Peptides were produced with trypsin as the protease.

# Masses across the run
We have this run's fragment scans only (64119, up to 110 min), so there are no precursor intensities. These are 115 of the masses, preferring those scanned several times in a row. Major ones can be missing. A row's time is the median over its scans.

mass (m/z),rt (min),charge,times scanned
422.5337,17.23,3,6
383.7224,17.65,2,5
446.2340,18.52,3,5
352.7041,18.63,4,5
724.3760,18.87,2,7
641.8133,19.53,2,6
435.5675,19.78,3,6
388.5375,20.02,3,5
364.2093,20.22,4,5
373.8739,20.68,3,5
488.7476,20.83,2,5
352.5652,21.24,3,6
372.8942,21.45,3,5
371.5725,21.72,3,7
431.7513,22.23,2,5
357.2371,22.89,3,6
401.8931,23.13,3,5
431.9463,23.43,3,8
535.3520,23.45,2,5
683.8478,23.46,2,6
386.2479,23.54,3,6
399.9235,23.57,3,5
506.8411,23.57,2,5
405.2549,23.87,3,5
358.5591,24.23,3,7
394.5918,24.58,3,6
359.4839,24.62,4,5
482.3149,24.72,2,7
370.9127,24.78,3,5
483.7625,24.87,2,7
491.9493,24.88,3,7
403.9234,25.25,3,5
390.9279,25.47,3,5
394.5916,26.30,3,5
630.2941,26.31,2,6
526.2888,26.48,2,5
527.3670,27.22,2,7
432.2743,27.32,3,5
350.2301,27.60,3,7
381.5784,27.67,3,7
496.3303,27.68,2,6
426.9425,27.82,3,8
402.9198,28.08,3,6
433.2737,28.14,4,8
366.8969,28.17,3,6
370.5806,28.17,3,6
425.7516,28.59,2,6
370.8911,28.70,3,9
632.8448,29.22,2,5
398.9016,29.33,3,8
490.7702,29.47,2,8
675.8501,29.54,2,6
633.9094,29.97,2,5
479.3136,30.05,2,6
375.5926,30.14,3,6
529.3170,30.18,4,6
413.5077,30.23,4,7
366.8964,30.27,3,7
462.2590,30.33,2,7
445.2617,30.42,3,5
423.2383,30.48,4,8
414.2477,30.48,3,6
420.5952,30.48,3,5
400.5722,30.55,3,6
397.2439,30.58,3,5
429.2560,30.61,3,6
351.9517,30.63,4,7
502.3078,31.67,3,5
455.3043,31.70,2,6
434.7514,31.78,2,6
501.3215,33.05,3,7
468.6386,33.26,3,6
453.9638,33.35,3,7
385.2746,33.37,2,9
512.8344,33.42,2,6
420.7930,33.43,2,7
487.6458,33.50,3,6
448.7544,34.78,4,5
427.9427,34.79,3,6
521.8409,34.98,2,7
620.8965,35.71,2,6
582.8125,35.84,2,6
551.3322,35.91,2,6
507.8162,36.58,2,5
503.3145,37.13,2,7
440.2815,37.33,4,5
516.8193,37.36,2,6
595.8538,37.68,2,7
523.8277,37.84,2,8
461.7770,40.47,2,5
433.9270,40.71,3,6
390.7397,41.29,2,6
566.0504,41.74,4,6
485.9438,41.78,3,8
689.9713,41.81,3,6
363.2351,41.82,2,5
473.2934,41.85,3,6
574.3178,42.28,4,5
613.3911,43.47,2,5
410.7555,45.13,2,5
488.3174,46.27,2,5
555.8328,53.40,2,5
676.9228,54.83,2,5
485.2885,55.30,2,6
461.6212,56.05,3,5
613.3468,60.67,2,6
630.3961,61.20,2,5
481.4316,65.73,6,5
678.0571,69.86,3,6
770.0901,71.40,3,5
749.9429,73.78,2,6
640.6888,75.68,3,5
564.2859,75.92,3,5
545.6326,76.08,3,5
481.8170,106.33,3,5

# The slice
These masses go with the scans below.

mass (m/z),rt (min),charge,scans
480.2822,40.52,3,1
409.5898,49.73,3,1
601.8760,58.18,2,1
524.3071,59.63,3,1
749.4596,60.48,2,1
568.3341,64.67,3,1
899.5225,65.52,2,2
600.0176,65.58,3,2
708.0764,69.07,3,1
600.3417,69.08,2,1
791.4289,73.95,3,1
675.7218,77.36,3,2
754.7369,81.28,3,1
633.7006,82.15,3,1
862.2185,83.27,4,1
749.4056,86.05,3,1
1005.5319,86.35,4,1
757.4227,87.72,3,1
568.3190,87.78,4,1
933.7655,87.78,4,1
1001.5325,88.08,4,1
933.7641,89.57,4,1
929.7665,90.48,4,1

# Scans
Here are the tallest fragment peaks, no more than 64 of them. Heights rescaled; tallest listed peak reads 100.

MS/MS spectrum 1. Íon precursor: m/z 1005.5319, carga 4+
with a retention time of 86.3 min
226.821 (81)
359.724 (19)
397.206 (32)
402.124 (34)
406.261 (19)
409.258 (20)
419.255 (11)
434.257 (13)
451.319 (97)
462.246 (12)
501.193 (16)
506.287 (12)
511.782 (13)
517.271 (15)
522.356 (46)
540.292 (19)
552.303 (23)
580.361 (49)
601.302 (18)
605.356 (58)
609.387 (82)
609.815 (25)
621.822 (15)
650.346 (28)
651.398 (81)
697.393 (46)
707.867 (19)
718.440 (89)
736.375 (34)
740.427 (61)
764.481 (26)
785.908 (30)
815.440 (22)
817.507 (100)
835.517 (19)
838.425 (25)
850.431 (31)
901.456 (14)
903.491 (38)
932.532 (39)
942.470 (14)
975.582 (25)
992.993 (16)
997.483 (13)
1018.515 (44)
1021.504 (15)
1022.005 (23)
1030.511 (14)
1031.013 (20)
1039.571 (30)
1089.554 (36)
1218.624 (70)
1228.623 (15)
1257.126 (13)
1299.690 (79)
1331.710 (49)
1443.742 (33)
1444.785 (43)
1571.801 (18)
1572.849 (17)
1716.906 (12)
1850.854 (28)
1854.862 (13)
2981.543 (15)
Possible identities:
1) [TMTpro]-TPGHPEVGYTAGVETTTGPLGQGIANAVGM[Oxidation]AIAEK[TMTpro]: 0.99
Annotated peaks:
y1	451.32
y2	580.36
y3	651.40
y4	764.48
y5	835.52
y7	1039.57
b1	406.26
b4	697.39
b6²⁺	462.25
b7²⁺	511.78
b8²⁺	540.29
b9²⁺	621.82
b11²⁺	707.87
b12²⁺	736.38
b13²⁺	785.91
b14²⁺	850.43
b18²⁺	1030.51
y5-H2O	817.51
y5-H2O²⁺	409.26
y7-CH4SO	975.58
b16-H2O²⁺	942.47
b17-H2O²⁺	992.99
b18-H2O²⁺	1021.50
b18-H2O²⁺ 13C	1022.01
b18²⁺ 13C	1031.01

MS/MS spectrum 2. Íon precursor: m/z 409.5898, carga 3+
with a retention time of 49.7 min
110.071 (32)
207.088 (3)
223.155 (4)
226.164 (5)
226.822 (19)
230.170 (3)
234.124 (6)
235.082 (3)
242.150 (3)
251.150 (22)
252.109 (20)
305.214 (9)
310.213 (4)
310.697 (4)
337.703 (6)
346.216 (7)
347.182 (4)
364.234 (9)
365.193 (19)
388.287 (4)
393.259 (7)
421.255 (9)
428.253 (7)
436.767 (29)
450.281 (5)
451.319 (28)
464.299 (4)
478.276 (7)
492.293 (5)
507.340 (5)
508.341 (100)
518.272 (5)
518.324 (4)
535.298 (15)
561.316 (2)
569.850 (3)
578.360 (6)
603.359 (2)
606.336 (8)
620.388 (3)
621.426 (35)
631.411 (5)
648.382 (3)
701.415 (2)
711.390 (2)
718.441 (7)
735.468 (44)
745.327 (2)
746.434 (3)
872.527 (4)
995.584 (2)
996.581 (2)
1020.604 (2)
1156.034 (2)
Possible identities:
1) AGLLHNIGK[TMTpro]: 0.99
Annotated peaks:
y1	451.32
y1²⁺	226.16
y2	508.34
y3	621.43
y4	735.47
y5	872.53
y5²⁺	436.77
y8²⁺	578.36
b3	242.15
b5	492.29
b6	606.34
y4-NH3	718.44
y5-NH3²⁺	428.25
y8-NH3²⁺	569.85
b7-H2O	701.42
a5	464.30
internal LH-CO	223.16
internal LH	251.15
internal HN	252.11
internal LLH	364.23
internal LHN	365.19
internal GLLH	421.26
internal LLHN	478.28
immonium H	110.07
cleaved tag	305.21

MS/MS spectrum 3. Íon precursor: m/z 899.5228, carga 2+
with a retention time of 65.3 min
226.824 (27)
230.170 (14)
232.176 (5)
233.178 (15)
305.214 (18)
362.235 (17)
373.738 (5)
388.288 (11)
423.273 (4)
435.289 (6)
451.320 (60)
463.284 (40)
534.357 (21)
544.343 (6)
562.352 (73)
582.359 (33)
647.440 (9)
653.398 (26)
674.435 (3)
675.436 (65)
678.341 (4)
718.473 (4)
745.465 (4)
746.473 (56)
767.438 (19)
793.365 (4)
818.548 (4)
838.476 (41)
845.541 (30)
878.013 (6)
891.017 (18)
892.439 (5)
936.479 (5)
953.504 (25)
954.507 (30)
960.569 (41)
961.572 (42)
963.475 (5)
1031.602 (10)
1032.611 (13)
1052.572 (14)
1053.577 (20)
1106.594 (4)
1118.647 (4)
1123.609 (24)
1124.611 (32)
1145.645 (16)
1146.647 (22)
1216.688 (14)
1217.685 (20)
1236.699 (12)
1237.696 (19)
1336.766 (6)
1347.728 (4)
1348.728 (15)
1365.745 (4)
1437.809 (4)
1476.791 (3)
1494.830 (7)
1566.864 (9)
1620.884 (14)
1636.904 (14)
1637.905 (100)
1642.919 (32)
Possible identities:
1) [TMTpro]-GTVIAVDANAMK[TMTpro]: 0.99
Annotated peaks:
y1	451.32
y2	582.36
y3	653.40
y4	767.44
y5	838.48
y6	953.50
y7	1052.57
y8	1123.61
y9	1236.70
b1	362.24
b2	463.28
b3	562.35
b4	675.44
b5	746.47
b6	845.54
b7	960.57
b8	1031.60
b9	1145.65
b10	1216.69
b11	1347.73
y6-NH3	936.48
b3-H2O	544.34
a2	435.29
a3	534.36
a4	647.44
a5	718.47
prec-NH3²⁺	891.02
cleaved tag	305.21
y6 13C	954.51
b7 13C	961.57
y8 13C	1124.61
b9 13C	1146.65
b10 13C	1217.69

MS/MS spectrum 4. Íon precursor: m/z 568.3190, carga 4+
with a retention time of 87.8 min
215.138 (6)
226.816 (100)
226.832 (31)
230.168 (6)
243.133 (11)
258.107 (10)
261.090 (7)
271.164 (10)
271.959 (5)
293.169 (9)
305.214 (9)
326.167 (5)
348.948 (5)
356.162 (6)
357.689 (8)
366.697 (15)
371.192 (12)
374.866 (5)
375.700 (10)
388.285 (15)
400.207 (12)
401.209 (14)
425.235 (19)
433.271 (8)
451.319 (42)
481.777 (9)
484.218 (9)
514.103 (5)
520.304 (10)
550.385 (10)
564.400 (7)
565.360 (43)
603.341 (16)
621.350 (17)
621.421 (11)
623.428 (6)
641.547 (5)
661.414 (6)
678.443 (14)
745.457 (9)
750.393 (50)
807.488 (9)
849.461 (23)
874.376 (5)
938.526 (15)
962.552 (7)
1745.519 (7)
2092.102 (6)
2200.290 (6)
Possible identities:
1) [TMTpro]-GASTEVLEQIMELNK[TMTpro]: 0.99
Annotated peaks:
y1	451.32
y2	565.36
y3	678.44
y4	807.49
y5	938.53
b2	433.27
b3	520.30
b4	621.35
b5	750.39
b6	849.46
b7	962.55
y3-NH3	661.41
b4-H2O	603.34
internal LEQ	371.19
cleaved tag	305.21

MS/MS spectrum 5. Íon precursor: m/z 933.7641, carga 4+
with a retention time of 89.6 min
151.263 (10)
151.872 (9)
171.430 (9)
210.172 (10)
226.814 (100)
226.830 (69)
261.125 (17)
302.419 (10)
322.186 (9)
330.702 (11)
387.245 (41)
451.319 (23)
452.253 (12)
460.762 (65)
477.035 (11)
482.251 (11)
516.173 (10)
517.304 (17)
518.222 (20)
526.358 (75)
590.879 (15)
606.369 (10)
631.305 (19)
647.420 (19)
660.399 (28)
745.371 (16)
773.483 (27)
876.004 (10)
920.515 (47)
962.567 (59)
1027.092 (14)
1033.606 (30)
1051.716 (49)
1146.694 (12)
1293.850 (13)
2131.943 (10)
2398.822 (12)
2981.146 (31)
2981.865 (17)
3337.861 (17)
Possible identities:
1) [TMTpro]-QQVLM[Oxidation]ILESEGMEPYEQILEPAK[TMTpro]K[TMTpro]: 0.90
Annotated peaks:
y1	451.32
y4	1051.72
y4²⁺	526.36
y5²⁺	590.88
y6	1293.85
y6²⁺	647.42
y11²⁺	962.57
y12²⁺	1027.09
b3	660.40
b4	773.48
b5	920.52
b6	1033.61
b7	1146.69
internal LM[Oxidation]	261.13
internal PYEQ	518.22
internal PYEQI	631.31

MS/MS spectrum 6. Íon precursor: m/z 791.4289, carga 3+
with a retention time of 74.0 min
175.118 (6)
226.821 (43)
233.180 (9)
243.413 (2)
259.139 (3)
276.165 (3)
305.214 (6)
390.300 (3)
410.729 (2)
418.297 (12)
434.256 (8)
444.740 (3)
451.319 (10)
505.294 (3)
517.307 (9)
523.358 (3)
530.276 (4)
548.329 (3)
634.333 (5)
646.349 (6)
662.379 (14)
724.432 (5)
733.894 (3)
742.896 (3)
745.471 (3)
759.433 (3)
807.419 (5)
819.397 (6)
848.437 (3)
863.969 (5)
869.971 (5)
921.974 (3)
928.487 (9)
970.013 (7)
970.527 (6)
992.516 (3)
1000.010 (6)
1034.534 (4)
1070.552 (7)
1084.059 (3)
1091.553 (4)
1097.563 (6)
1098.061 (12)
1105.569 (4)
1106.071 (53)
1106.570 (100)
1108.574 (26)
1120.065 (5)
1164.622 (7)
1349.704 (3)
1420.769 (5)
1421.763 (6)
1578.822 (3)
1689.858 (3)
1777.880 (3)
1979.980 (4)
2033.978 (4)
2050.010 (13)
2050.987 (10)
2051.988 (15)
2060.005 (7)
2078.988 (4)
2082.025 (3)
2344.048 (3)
Possible identities:
1) [TMTpro]-EAEYK[TMTpro]D[Dehydrated]WTIEQITR: 0.20
2) [TMTpro]-EAEYK[TMTpro]DWT[Dehydrated]IEQITR: 0.20
These differ only in where the modification sits.
Annotated peaks for the first candidate:
y1	175.12
y2	276.17
y4	517.31
y5	646.35
y6	759.43
y11²⁺	869.97
y13²⁺	970.01
b1	434.26
b2	505.29
b3	634.33
b8²⁺	807.42
b9²⁺	863.97
b10²⁺	928.49
b11²⁺	992.52
y2-NH3	259.14
cleaved tag	305.21

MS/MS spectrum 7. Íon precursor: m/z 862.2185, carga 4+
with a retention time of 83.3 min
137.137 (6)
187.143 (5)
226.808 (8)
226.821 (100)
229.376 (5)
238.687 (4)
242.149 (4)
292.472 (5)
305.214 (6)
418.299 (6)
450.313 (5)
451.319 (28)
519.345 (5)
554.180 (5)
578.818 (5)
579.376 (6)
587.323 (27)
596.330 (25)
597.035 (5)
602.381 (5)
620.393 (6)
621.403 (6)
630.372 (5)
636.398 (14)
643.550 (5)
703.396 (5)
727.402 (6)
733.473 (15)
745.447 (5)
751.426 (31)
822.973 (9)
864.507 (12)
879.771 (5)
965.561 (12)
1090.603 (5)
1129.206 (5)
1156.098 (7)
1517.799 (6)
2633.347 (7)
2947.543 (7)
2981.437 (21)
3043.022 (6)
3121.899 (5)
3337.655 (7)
Possible identities:
1) [TMTpro]-LTTLQDNTITTSLQYANGQITLN[Deamidated]GQK[TMTpro]: 0.90
Annotated peaks:
y1	451.32
y2	579.38
y3	636.40
y4	751.43
y5	864.51
y6	965.56
b1	418.30
b2	519.35
b3	620.39
b4	733.47
b7	1090.60
b3-H2O	602.38
cleaved tag	305.21

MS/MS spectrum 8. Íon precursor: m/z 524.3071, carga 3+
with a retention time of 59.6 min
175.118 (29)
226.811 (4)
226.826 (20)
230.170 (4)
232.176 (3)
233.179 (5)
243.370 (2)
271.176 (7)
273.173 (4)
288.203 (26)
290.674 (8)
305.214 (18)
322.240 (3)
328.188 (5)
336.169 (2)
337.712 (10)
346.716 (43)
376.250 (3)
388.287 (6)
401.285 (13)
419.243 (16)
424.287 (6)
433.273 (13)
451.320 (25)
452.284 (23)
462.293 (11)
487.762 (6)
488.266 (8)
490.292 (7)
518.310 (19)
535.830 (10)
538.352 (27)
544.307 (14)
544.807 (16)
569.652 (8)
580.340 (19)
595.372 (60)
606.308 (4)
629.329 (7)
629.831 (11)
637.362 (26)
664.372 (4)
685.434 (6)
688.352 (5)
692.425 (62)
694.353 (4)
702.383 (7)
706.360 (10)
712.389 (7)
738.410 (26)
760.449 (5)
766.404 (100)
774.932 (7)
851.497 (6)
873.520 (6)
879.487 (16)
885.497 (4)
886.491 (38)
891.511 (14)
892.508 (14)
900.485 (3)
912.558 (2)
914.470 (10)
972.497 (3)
Possible identities:
1) [TMTpro]-FQGEIPGSK[TMTpro]: 0.99
Annotated peaks:
y1	451.32
y2	538.35
y3	595.37
y4	692.43
y4²⁺	346.72
b1	452.28
b2	580.34
b3	637.36
b4	766.40
b5	879.49
y4-H2O²⁺	337.71
a1	424.29
a4	738.41
a5	851.50
cleaved tag	305.21

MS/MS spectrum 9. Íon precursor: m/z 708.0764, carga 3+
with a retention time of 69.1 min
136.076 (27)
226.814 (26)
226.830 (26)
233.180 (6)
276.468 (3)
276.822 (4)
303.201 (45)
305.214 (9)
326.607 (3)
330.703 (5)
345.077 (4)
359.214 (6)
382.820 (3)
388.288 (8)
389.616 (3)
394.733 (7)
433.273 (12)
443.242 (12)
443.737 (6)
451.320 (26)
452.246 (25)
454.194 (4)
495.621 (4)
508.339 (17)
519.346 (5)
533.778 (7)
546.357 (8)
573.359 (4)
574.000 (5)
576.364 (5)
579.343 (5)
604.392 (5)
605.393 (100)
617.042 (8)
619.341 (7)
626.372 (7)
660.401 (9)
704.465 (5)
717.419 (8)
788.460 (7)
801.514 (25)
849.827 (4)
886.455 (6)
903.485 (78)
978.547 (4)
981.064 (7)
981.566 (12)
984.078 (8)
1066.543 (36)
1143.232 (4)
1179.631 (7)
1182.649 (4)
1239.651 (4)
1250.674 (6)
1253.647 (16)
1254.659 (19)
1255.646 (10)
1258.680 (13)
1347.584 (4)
Possible identities:
1) [TMTpro]-QINGADYLAAPVPGK[TMTpro]: 0.99
Annotated peaks:
y1	451.32
y2	508.34
y3	605.39
y3²⁺	303.20
y4	704.47
y5	801.51
b1	433.27
b2	546.36
b3	660.40
b4	717.42
b5	788.46
b6	903.49
b7	1066.54
b8	1179.63
b9	1250.67
b6-NH3	886.46
immonium Y	136.08
cleaved tag	305.21

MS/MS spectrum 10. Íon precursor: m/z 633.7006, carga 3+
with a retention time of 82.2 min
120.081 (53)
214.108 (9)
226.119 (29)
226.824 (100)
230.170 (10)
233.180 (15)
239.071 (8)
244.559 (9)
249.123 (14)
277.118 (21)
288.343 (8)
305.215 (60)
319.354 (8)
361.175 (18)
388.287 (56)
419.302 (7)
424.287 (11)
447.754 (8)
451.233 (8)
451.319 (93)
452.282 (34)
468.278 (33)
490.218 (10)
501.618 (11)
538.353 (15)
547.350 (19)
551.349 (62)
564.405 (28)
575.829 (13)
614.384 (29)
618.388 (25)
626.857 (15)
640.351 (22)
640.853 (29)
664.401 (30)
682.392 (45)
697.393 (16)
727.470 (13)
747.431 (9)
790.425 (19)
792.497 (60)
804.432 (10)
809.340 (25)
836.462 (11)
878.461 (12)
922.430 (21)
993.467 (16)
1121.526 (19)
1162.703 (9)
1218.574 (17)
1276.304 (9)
Possible identities: no peptide assigned

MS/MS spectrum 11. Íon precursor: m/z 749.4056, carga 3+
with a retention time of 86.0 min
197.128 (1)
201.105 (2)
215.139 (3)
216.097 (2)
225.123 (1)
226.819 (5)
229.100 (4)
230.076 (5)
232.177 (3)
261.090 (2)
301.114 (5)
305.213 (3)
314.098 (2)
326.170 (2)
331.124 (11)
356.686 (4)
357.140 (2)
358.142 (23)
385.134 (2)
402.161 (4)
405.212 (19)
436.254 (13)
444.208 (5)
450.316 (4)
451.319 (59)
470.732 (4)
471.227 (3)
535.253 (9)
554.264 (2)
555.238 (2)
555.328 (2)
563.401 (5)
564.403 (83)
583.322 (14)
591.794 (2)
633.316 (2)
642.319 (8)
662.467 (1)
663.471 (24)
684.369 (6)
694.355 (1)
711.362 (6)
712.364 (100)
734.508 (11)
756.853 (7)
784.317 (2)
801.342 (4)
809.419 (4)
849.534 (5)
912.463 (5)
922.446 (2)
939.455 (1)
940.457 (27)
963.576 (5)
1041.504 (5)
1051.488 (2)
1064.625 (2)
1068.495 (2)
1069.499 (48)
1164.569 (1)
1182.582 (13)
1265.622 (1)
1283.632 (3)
Possible identities:
1) [TMTpro]-MFEPMELTNDAVIK[TMTpro]: 0.99
Annotated peaks:
y1	451.32
y2	564.40
y3	663.47
y4	734.51
y5	849.53
y6	963.58
y7	1064.63
b1	436.25
b2	583.32
b3	712.36
b4	809.42
b5	940.46
b6	1069.50
b7	1182.58
b8	1283.63
b3-H2O	694.36
b5-H2O	922.45
b6-H2O	1051.49
b7-H2O	1164.57
b8-H2O	1265.62
a2	555.33
a3	684.37
a5	912.46
a6	1041.50
internal LT-H2O	197.13
internal PM-CO	201.11
internal LT	215.14
internal TN	216.10
internal PM	229.10
internal ND	230.08
internal ME	261.09
internal NDA	301.11
internal TND	331.12
internal EPM	358.14
internal TNDA	402.16
internal LTND	444.21
internal PMEL	471.23
cleaved tag	305.21

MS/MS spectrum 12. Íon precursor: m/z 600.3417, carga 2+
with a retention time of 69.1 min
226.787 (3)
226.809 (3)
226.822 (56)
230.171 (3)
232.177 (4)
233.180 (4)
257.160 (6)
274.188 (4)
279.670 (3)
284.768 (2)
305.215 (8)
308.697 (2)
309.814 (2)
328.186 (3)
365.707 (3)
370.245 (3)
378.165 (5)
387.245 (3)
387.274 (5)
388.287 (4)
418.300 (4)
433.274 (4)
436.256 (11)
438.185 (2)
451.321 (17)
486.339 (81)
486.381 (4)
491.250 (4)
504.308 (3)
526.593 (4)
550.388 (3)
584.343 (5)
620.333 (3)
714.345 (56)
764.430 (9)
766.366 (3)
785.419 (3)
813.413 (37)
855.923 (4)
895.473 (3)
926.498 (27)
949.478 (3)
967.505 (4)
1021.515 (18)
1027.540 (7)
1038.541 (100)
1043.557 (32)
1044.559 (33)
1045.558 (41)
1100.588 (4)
Possible identities:
1) [TMTpro]-MYDVLVR: 0.90
Annotated peaks:
y2	274.19
y3	387.27
y4	486.34
y6	764.43
b1	436.26
b3	714.35
b4	813.41
b5	926.50
y2-NH3	257.16
y3-NH3	370.25
y5-NH3	584.34
a4	785.42
internal DVL	328.19
internal YDV	378.17
internal YDVL	491.25
cleaved tag	305.22

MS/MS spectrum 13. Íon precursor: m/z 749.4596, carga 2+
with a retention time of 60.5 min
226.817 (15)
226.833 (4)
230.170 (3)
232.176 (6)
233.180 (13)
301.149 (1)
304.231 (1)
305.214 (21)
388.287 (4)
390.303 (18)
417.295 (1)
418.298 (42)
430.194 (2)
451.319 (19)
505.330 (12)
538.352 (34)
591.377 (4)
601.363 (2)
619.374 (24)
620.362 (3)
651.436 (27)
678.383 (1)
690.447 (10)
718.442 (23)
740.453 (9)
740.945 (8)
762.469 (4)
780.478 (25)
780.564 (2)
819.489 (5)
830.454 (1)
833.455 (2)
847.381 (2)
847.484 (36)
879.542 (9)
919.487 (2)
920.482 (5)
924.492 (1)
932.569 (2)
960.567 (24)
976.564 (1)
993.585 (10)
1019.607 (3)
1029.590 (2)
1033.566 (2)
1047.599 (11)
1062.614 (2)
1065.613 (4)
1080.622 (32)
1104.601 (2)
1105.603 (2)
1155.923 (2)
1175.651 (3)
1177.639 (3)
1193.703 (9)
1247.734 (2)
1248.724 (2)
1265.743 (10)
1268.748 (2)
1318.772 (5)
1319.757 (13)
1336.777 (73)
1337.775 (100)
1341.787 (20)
Possible identities:
1) [TMTpro]-ISNVELSK[TMTpro]: 0.99
Annotated peaks:
y1	451.32
y2	538.35
y3	651.44
y4	780.48
y5	879.54
y6	993.59
y7	1080.62
b1	418.30
b2	505.33
b3	619.37
b4	718.44
b5	847.48
b6	960.57
b7	1047.60
y4-H2O	762.47
y6-NH3	976.56
y7-H2O	1062.61
b3-H2O	601.36
b5-NH3	830.45
b7-H2O	1029.59
a1	390.30
a3	591.38
a4	690.45
a5	819.49
a6	932.57
a7	1019.61
prec-H2O²⁺	740.45
prec-NH3²⁺	740.95
internal SNV	301.15
internal SNVE	430.19
cleaved tag	305.21

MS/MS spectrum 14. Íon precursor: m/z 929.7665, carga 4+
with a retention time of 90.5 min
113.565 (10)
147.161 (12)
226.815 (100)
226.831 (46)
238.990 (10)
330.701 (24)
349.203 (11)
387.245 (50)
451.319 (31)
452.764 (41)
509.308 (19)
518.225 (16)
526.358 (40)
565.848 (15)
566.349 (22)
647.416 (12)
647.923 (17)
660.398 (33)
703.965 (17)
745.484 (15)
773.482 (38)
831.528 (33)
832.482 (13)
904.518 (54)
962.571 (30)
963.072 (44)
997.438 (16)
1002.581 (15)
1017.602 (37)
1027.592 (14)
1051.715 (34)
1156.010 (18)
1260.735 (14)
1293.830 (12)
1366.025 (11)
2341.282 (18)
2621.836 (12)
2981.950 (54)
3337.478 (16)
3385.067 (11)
Compared with scan 5, this peptide measures about 15.99 Da lighter. Recurring here: that scan's b3, b4, y1, y4, y4²⁺, y6, y6²⁺ and y11²⁺. Shifted by that mass: that scan's b5 to 904.52, b6 to 1017.60.
Possible identities:
1) [TMTpro]-QQVLMILESEGMEPYEQILEPAK[TMTpro]K[TMTpro]: 0.90
Annotated peaks:
y1	451.32
y4	1051.72
y4²⁺	526.36
y6	1293.83
y6²⁺	647.42
y7²⁺	703.97
y11²⁺	962.57
b3	660.40
b4	773.48
b5	904.52
b6	1017.60
a4	745.48
internal PYEQ	518.23
y6²⁺ 13C	647.92
y11²⁺ 13C	963.07

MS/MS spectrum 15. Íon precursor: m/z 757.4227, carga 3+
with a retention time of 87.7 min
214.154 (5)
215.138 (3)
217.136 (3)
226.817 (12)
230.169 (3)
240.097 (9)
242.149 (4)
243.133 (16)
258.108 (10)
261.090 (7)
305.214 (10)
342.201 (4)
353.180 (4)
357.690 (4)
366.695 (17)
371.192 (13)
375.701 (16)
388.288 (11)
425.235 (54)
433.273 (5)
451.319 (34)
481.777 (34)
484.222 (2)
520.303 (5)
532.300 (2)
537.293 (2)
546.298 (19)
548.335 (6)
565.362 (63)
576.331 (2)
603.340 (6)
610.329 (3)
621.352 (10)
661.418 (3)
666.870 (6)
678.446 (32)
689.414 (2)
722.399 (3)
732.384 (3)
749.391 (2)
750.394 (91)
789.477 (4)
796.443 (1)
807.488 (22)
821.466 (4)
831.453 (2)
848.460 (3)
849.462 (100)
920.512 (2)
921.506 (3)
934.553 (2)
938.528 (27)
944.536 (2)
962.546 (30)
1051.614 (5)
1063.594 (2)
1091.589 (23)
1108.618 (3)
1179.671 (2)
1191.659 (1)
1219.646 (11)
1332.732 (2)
The same neutral mass as scan 4, at another charge and at about the same time. The peaks in common include that scan's b5, b6, b7, y1, y2, y3, y4 and y5.
Possible identities:
1) [TMTpro]-GASTEVLEQIMELNK[TMTpro]: 0.99
Annotated peaks:
y1	451.32
y2	565.36
y3	678.45
y4	807.49
y5	938.53
y6	1051.61
y7	1179.67
b2	433.27
b3	520.30
b4	621.35
b5	750.39
b6	849.46
b7	962.55
b8	1091.59
b9	1219.65
b10	1332.73
y2-NH3	548.34
y3-NH3	661.42
y4-H2O	789.48
y5-H2O	920.51
y5-NH3	921.51
b4-H2O	603.34
b5-H2O	732.38
b6-H2O	831.45
b7-H2O	944.54
a5	722.40
a6	821.47
a7	934.55
a8	1063.59
a9	1191.66
internal QI-CO	214.15
internal LE-CO	215.14
internal EQ-H2O	240.10
internal QI	242.15
internal LE	243.13
internal EQ	258.11
internal ME	261.09
internal EVL	342.20
internal LEQ-H2O	353.18
internal LEQ	371.19
cleaved tag	305.21

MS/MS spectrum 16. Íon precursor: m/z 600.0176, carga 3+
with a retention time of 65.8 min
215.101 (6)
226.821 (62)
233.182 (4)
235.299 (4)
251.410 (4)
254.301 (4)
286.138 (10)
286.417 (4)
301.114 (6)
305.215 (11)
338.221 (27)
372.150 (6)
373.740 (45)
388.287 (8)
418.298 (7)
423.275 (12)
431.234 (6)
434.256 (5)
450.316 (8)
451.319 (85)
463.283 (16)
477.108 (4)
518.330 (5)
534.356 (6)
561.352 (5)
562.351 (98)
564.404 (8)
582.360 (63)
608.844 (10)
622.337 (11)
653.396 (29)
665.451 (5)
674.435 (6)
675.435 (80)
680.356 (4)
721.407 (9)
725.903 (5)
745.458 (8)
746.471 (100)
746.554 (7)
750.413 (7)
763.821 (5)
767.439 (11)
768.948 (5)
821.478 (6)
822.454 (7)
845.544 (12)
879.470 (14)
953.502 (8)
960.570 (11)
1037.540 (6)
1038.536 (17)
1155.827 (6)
The same neutral mass as scan 3, in a different charge state. Shared peaks include scan 3's b5, b6, b7, y1, y2, y3, y4 and y6.
Possible identities:
1) [TMTpro]-GTVIAVDANAMK[TMTpro]: 0.99
Annotated peaks:
y1	451.32
y2	582.36
y3	653.40
y4	767.44
y6	953.50
b2	463.28
b3	562.35
b4	675.44
b5	746.47
b6	845.54
b7	960.57
y4-NH3	750.41
a3	534.36
internal VD	215.10
internal AVD	286.14
internal DAN	301.11
internal DANA	372.15
cleaved tag	305.22

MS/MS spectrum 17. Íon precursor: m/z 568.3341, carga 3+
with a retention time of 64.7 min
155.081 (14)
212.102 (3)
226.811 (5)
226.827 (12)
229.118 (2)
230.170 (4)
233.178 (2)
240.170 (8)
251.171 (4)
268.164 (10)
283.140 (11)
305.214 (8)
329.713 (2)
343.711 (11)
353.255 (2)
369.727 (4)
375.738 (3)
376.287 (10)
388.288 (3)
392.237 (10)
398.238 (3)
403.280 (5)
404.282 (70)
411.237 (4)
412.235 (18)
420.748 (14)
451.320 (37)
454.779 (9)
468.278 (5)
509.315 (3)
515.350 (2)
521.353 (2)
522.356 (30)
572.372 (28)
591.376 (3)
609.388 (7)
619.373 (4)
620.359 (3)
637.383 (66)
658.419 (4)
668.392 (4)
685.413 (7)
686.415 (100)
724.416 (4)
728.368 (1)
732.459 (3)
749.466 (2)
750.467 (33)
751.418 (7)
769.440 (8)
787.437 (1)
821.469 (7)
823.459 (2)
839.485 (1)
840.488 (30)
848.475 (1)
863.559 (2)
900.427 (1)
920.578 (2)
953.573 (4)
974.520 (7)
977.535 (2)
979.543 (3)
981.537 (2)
Possible identities:
1) [TMTpro]-YTVTLPDGTK[TMTpro]: 0.90
Annotated peaks:
y1	451.32
y3	609.39
y4	724.42
y5	821.47
y5²⁺	411.24
b1	468.28
b3	668.39
b4	769.44
y3-H2O	591.38
cleaved tag	305.21

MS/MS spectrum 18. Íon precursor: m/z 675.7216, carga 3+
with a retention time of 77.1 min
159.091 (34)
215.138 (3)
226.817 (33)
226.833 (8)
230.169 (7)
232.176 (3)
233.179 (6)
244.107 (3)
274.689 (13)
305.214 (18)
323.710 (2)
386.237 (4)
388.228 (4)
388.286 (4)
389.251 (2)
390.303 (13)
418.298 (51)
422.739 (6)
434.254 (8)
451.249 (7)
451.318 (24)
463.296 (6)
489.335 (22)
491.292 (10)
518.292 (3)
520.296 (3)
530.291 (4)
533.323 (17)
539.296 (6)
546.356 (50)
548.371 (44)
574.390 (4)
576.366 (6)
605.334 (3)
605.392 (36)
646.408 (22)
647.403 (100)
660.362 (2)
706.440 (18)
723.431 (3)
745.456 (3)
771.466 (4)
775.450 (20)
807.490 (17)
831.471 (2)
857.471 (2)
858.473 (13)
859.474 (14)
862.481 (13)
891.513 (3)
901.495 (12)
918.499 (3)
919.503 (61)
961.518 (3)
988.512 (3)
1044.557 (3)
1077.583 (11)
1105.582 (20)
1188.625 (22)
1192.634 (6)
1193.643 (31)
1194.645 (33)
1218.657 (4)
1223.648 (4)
Possible identities:
1) [TMTpro]-EVLESGWITTGPK[TMTpro]: 0.99
Annotated peaks:
y1	451.32
y2	548.37
y2²⁺	274.69
y3	605.39
y4	706.44
y5	807.49
b1	434.25
b2	533.32
b3	646.41
b4	775.45
b5	862.48
b6	919.50
b7	1105.58
b8	1218.66
b6-H2O	901.50
a6	891.51
a7	1077.58
immonium W	159.09
cleaved tag	305.21

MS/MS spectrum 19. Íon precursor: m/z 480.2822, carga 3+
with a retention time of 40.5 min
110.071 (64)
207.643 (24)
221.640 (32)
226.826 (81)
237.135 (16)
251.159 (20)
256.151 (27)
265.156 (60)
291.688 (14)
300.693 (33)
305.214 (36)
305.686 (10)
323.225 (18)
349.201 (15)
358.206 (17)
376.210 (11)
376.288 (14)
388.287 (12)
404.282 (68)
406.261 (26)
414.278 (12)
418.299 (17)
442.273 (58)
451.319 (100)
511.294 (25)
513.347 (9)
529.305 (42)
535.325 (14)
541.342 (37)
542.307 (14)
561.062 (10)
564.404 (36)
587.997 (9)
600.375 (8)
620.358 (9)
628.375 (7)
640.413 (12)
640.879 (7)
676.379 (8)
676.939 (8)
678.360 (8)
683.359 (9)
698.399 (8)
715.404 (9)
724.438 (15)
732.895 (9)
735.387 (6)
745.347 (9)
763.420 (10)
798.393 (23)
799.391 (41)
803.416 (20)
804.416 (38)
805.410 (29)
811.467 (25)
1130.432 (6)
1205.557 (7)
Possible identities:
1) [TMTpro]-HSVSC[Carbamidomethyl]LK[TMTpro]: 0.99
Annotated peaks:
y1	451.32
y2	564.40
y3	724.44
y4	811.47
b1	442.27
b1²⁺	221.64
b2	529.31
b2²⁺	265.16
b3	628.38
b4	715.40
b4²⁺	358.21
b2-H2O	511.29
b2-H2O²⁺	256.15
b3-H2O²⁺	305.69
b4-H2O²⁺	349.20
a1	414.28
a3	600.38
immonium H	110.07
cleaved tag	305.21

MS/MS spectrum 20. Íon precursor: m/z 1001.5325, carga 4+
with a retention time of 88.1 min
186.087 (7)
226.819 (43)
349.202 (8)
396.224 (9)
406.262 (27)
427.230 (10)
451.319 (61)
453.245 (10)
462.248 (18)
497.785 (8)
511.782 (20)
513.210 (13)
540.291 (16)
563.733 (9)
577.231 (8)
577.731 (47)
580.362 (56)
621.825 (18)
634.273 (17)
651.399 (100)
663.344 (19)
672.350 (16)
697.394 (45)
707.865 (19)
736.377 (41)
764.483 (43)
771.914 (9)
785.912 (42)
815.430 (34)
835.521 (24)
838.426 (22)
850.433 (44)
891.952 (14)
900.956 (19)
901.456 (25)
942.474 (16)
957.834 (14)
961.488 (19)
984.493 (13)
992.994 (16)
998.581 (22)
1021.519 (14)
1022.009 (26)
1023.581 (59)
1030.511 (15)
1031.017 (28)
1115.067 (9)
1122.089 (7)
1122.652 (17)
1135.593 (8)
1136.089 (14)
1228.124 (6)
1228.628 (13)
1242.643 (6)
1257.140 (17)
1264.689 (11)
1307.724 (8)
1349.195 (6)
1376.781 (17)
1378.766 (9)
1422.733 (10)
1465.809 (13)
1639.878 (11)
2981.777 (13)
Against scan 1, this peptide measures about 16.00 Da lighter. The peaks in common include scan 1's b13²⁺, b14²⁺, b18²⁺, y1, y2, y3, y4 and y5. Moved by the same mass: that scan's y7 to 1023.58.
Possible identities:
1) [TMTpro]-TPGHPEVGYTAGVETTTGPLGQGIANAVGMAIAEK[TMTpro]: 0.99
Annotated peaks:
y1	451.32
y2	580.36
y3	651.40
y4	764.48
y5	835.52
y7	1023.58
y8	1122.65
y10	1307.72
y11	1378.77
b1	406.26
b4	697.39
b4²⁺	349.20
b6²⁺	462.25
b7²⁺	511.78
b8²⁺	540.29
b9	1242.64
b9²⁺	621.83
b10²⁺	672.35
b11²⁺	707.87
b12²⁺	736.38
b13²⁺	785.91
b14²⁺	850.43
b15²⁺	900.96
b18²⁺	1030.51
b20²⁺	1135.59
b22²⁺	1228.12
b6-H2O²⁺	453.25
b10-H2O²⁺	663.34
b15-H2O²⁺	891.95
b16-H2O²⁺	942.47
b17-H2O²⁺	992.99
b18-H2O²⁺	1021.52
internal GQ	186.09
internal PLGQ	396.22
b15²⁺ 13C	901.46
b18²⁺ 13C	1031.02
b20²⁺ 13C	1136.09
b22²⁺ 13C	1228.63

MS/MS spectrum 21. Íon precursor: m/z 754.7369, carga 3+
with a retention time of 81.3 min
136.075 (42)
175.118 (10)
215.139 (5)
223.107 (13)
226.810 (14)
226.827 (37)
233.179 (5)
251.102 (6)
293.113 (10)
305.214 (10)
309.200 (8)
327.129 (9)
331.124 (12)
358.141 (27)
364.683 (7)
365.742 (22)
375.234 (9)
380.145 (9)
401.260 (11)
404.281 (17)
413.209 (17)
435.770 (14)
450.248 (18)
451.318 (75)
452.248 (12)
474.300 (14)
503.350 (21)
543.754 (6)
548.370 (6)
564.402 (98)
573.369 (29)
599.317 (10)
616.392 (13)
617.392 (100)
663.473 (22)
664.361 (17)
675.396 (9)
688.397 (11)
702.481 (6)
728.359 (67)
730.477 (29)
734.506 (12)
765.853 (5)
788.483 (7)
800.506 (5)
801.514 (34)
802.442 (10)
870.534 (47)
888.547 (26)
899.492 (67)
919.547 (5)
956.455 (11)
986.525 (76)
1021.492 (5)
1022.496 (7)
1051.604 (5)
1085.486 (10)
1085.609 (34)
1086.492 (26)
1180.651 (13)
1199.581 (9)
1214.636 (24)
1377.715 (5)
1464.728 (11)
Relative to scan 11, the neutral mass is about 15.99 Da heavier. Recurring here: that scan's y1, y2, y3 and y4. Moved by the same mass: that scan's b1 to 452.25, b2 to 599.32, b3 to 728.36, b5 to 956.46, b6 to 1085.49.
Possible identities:
1) [TMTpro]-M[Oxidation]FEPMELTNDAVIK[TMTpro]: 0.99
Annotated peaks:
y1	451.32
y2	564.40
y3	663.47
y4	734.51
b1	452.25
b2	599.32
b3	728.36
b5	956.46
b6	1085.49
b3-CH4SO	664.36
b6-CH4SO	1021.49
internal TND	331.12
internal EPM	358.14
cleaved tag	305.21

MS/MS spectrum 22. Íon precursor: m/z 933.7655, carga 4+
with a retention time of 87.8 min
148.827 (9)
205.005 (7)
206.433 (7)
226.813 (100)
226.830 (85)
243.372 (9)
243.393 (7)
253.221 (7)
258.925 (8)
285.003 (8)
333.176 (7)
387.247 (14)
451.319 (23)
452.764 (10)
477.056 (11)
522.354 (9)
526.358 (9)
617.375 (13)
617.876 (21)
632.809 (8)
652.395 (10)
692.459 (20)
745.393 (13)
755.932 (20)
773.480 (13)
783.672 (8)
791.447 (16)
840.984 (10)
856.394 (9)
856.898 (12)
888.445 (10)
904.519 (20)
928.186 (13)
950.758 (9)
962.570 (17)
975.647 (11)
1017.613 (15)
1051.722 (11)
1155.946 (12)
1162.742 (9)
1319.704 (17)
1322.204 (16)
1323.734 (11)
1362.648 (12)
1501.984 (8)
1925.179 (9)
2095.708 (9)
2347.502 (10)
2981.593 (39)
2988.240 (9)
Same precursor as scan 5, but 2 min earlier. A modification may sit on another residue here, which would move the fragments between the two sites. Shared peaks include scan 5's b4, y1, y4²⁺ and y11²⁺.
Possible identities:
1) [TMTpro]-QQVLMILESEGM[Oxidation]EPYEQILEPAK[TMTpro]K[TMTpro]: 0.90
Annotated peaks:
y1	451.32
y4²⁺	526.36
y11²⁺	962.57
b4	773.48
b5	904.52
b6	1017.61
y5-H2O	1162.74

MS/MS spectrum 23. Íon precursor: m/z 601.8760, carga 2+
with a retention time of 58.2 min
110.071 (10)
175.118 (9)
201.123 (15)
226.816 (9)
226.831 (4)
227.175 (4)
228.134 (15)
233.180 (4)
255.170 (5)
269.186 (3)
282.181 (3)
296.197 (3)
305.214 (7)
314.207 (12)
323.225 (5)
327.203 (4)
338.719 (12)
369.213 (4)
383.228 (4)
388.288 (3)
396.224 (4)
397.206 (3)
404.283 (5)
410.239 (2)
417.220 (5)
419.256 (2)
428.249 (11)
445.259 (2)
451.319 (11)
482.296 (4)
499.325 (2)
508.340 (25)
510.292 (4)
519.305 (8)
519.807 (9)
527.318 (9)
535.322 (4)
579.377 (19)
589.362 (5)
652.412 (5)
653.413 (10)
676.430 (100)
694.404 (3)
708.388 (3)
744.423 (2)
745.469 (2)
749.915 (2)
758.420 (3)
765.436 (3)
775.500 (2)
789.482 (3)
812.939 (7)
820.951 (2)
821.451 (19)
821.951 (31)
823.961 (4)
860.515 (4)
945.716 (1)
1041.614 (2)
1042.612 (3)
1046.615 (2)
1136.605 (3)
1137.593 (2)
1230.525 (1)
Possible identities:
1) SLLNVPAGK[TMTpro]: 0.99
Annotated peaks:
y1	451.32
y2	508.34
y3	579.38
y4	676.43
y4²⁺	338.72
y5	775.50
b2	201.12
b3	314.21
b4	428.25
b5	527.32
b3-H2O	296.20
b4-H2O	410.24
b5-NH3	510.29
a5	499.33
internal LL	227.18
internal LN	228.13
internal LNV	327.20
cleaved tag	305.21

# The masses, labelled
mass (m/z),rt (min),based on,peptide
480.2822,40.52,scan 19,[TMTpro]-HSVSC[Carbamidomethyl]LK[TMTpro]
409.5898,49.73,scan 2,AGLLHNIGK[TMTpro]
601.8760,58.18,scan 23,SLLNVPAGK[TMTpro]
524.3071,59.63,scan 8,[TMTpro]-FQGEIPGSK[TMTpro]
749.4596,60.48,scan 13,[TMTpro]-ISNVELSK[TMTpro]
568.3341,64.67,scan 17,[TMTpro]-YTVTLPDGTK[TMTpro]
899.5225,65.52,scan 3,[TMTpro]-GTVIAVDANAMK[TMTpro]
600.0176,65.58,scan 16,[TMTpro]-GTVIAVDANAMK[TMTpro]
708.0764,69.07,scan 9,[TMTpro]-QINGADYLAAPVPGK[TMTpro]
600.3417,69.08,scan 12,[TMTpro]-MYDVLVR
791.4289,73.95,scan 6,[TMTpro]-EAEYK[TMTpro]D[Dehydrated]WTIEQITR (only a guess)
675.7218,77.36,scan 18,[TMTpro]-EVLESGWITTGPK[TMTpro]
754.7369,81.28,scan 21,[TMTpro]-M[Oxidation]FEPMELTNDAVIK[TMTpro]
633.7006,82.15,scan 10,unassigned
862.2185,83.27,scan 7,[TMTpro]-LTTLQDNTITTSLQYANGQITLN[Deamidated]GQK[TMTpro]
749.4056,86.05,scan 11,[TMTpro]-MFEPMELTNDAVIK[TMTpro]
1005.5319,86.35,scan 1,[TMTpro]-TPGHPEVGYTAGVETTTGPLGQGIANAVGM[Oxidation]AIAEK[TMTpro]
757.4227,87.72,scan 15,[TMTpro]-GASTEVLEQIMELNK[TMTpro]
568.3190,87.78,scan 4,[TMTpro]-GASTEVLEQIMELNK[TMTpro]
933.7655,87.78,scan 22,[TMTpro]-QQVLMILESEGM[Oxidation]EPYEQILEPAK[TMTpro]K[TMTpro]
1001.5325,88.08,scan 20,[TMTpro]-TPGHPEVGYTAGVETTTGPLGQGIANAVGMAIAEK[TMTpro]
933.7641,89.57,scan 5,[TMTpro]-QQVLM[Oxidation]ILESEGMEPYEQILEPAK[TMTpro]K[TMTpro]
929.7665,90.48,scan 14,[TMTpro]-QQVLMILESEGMEPYEQILEPAK[TMTpro]K[TMTpro]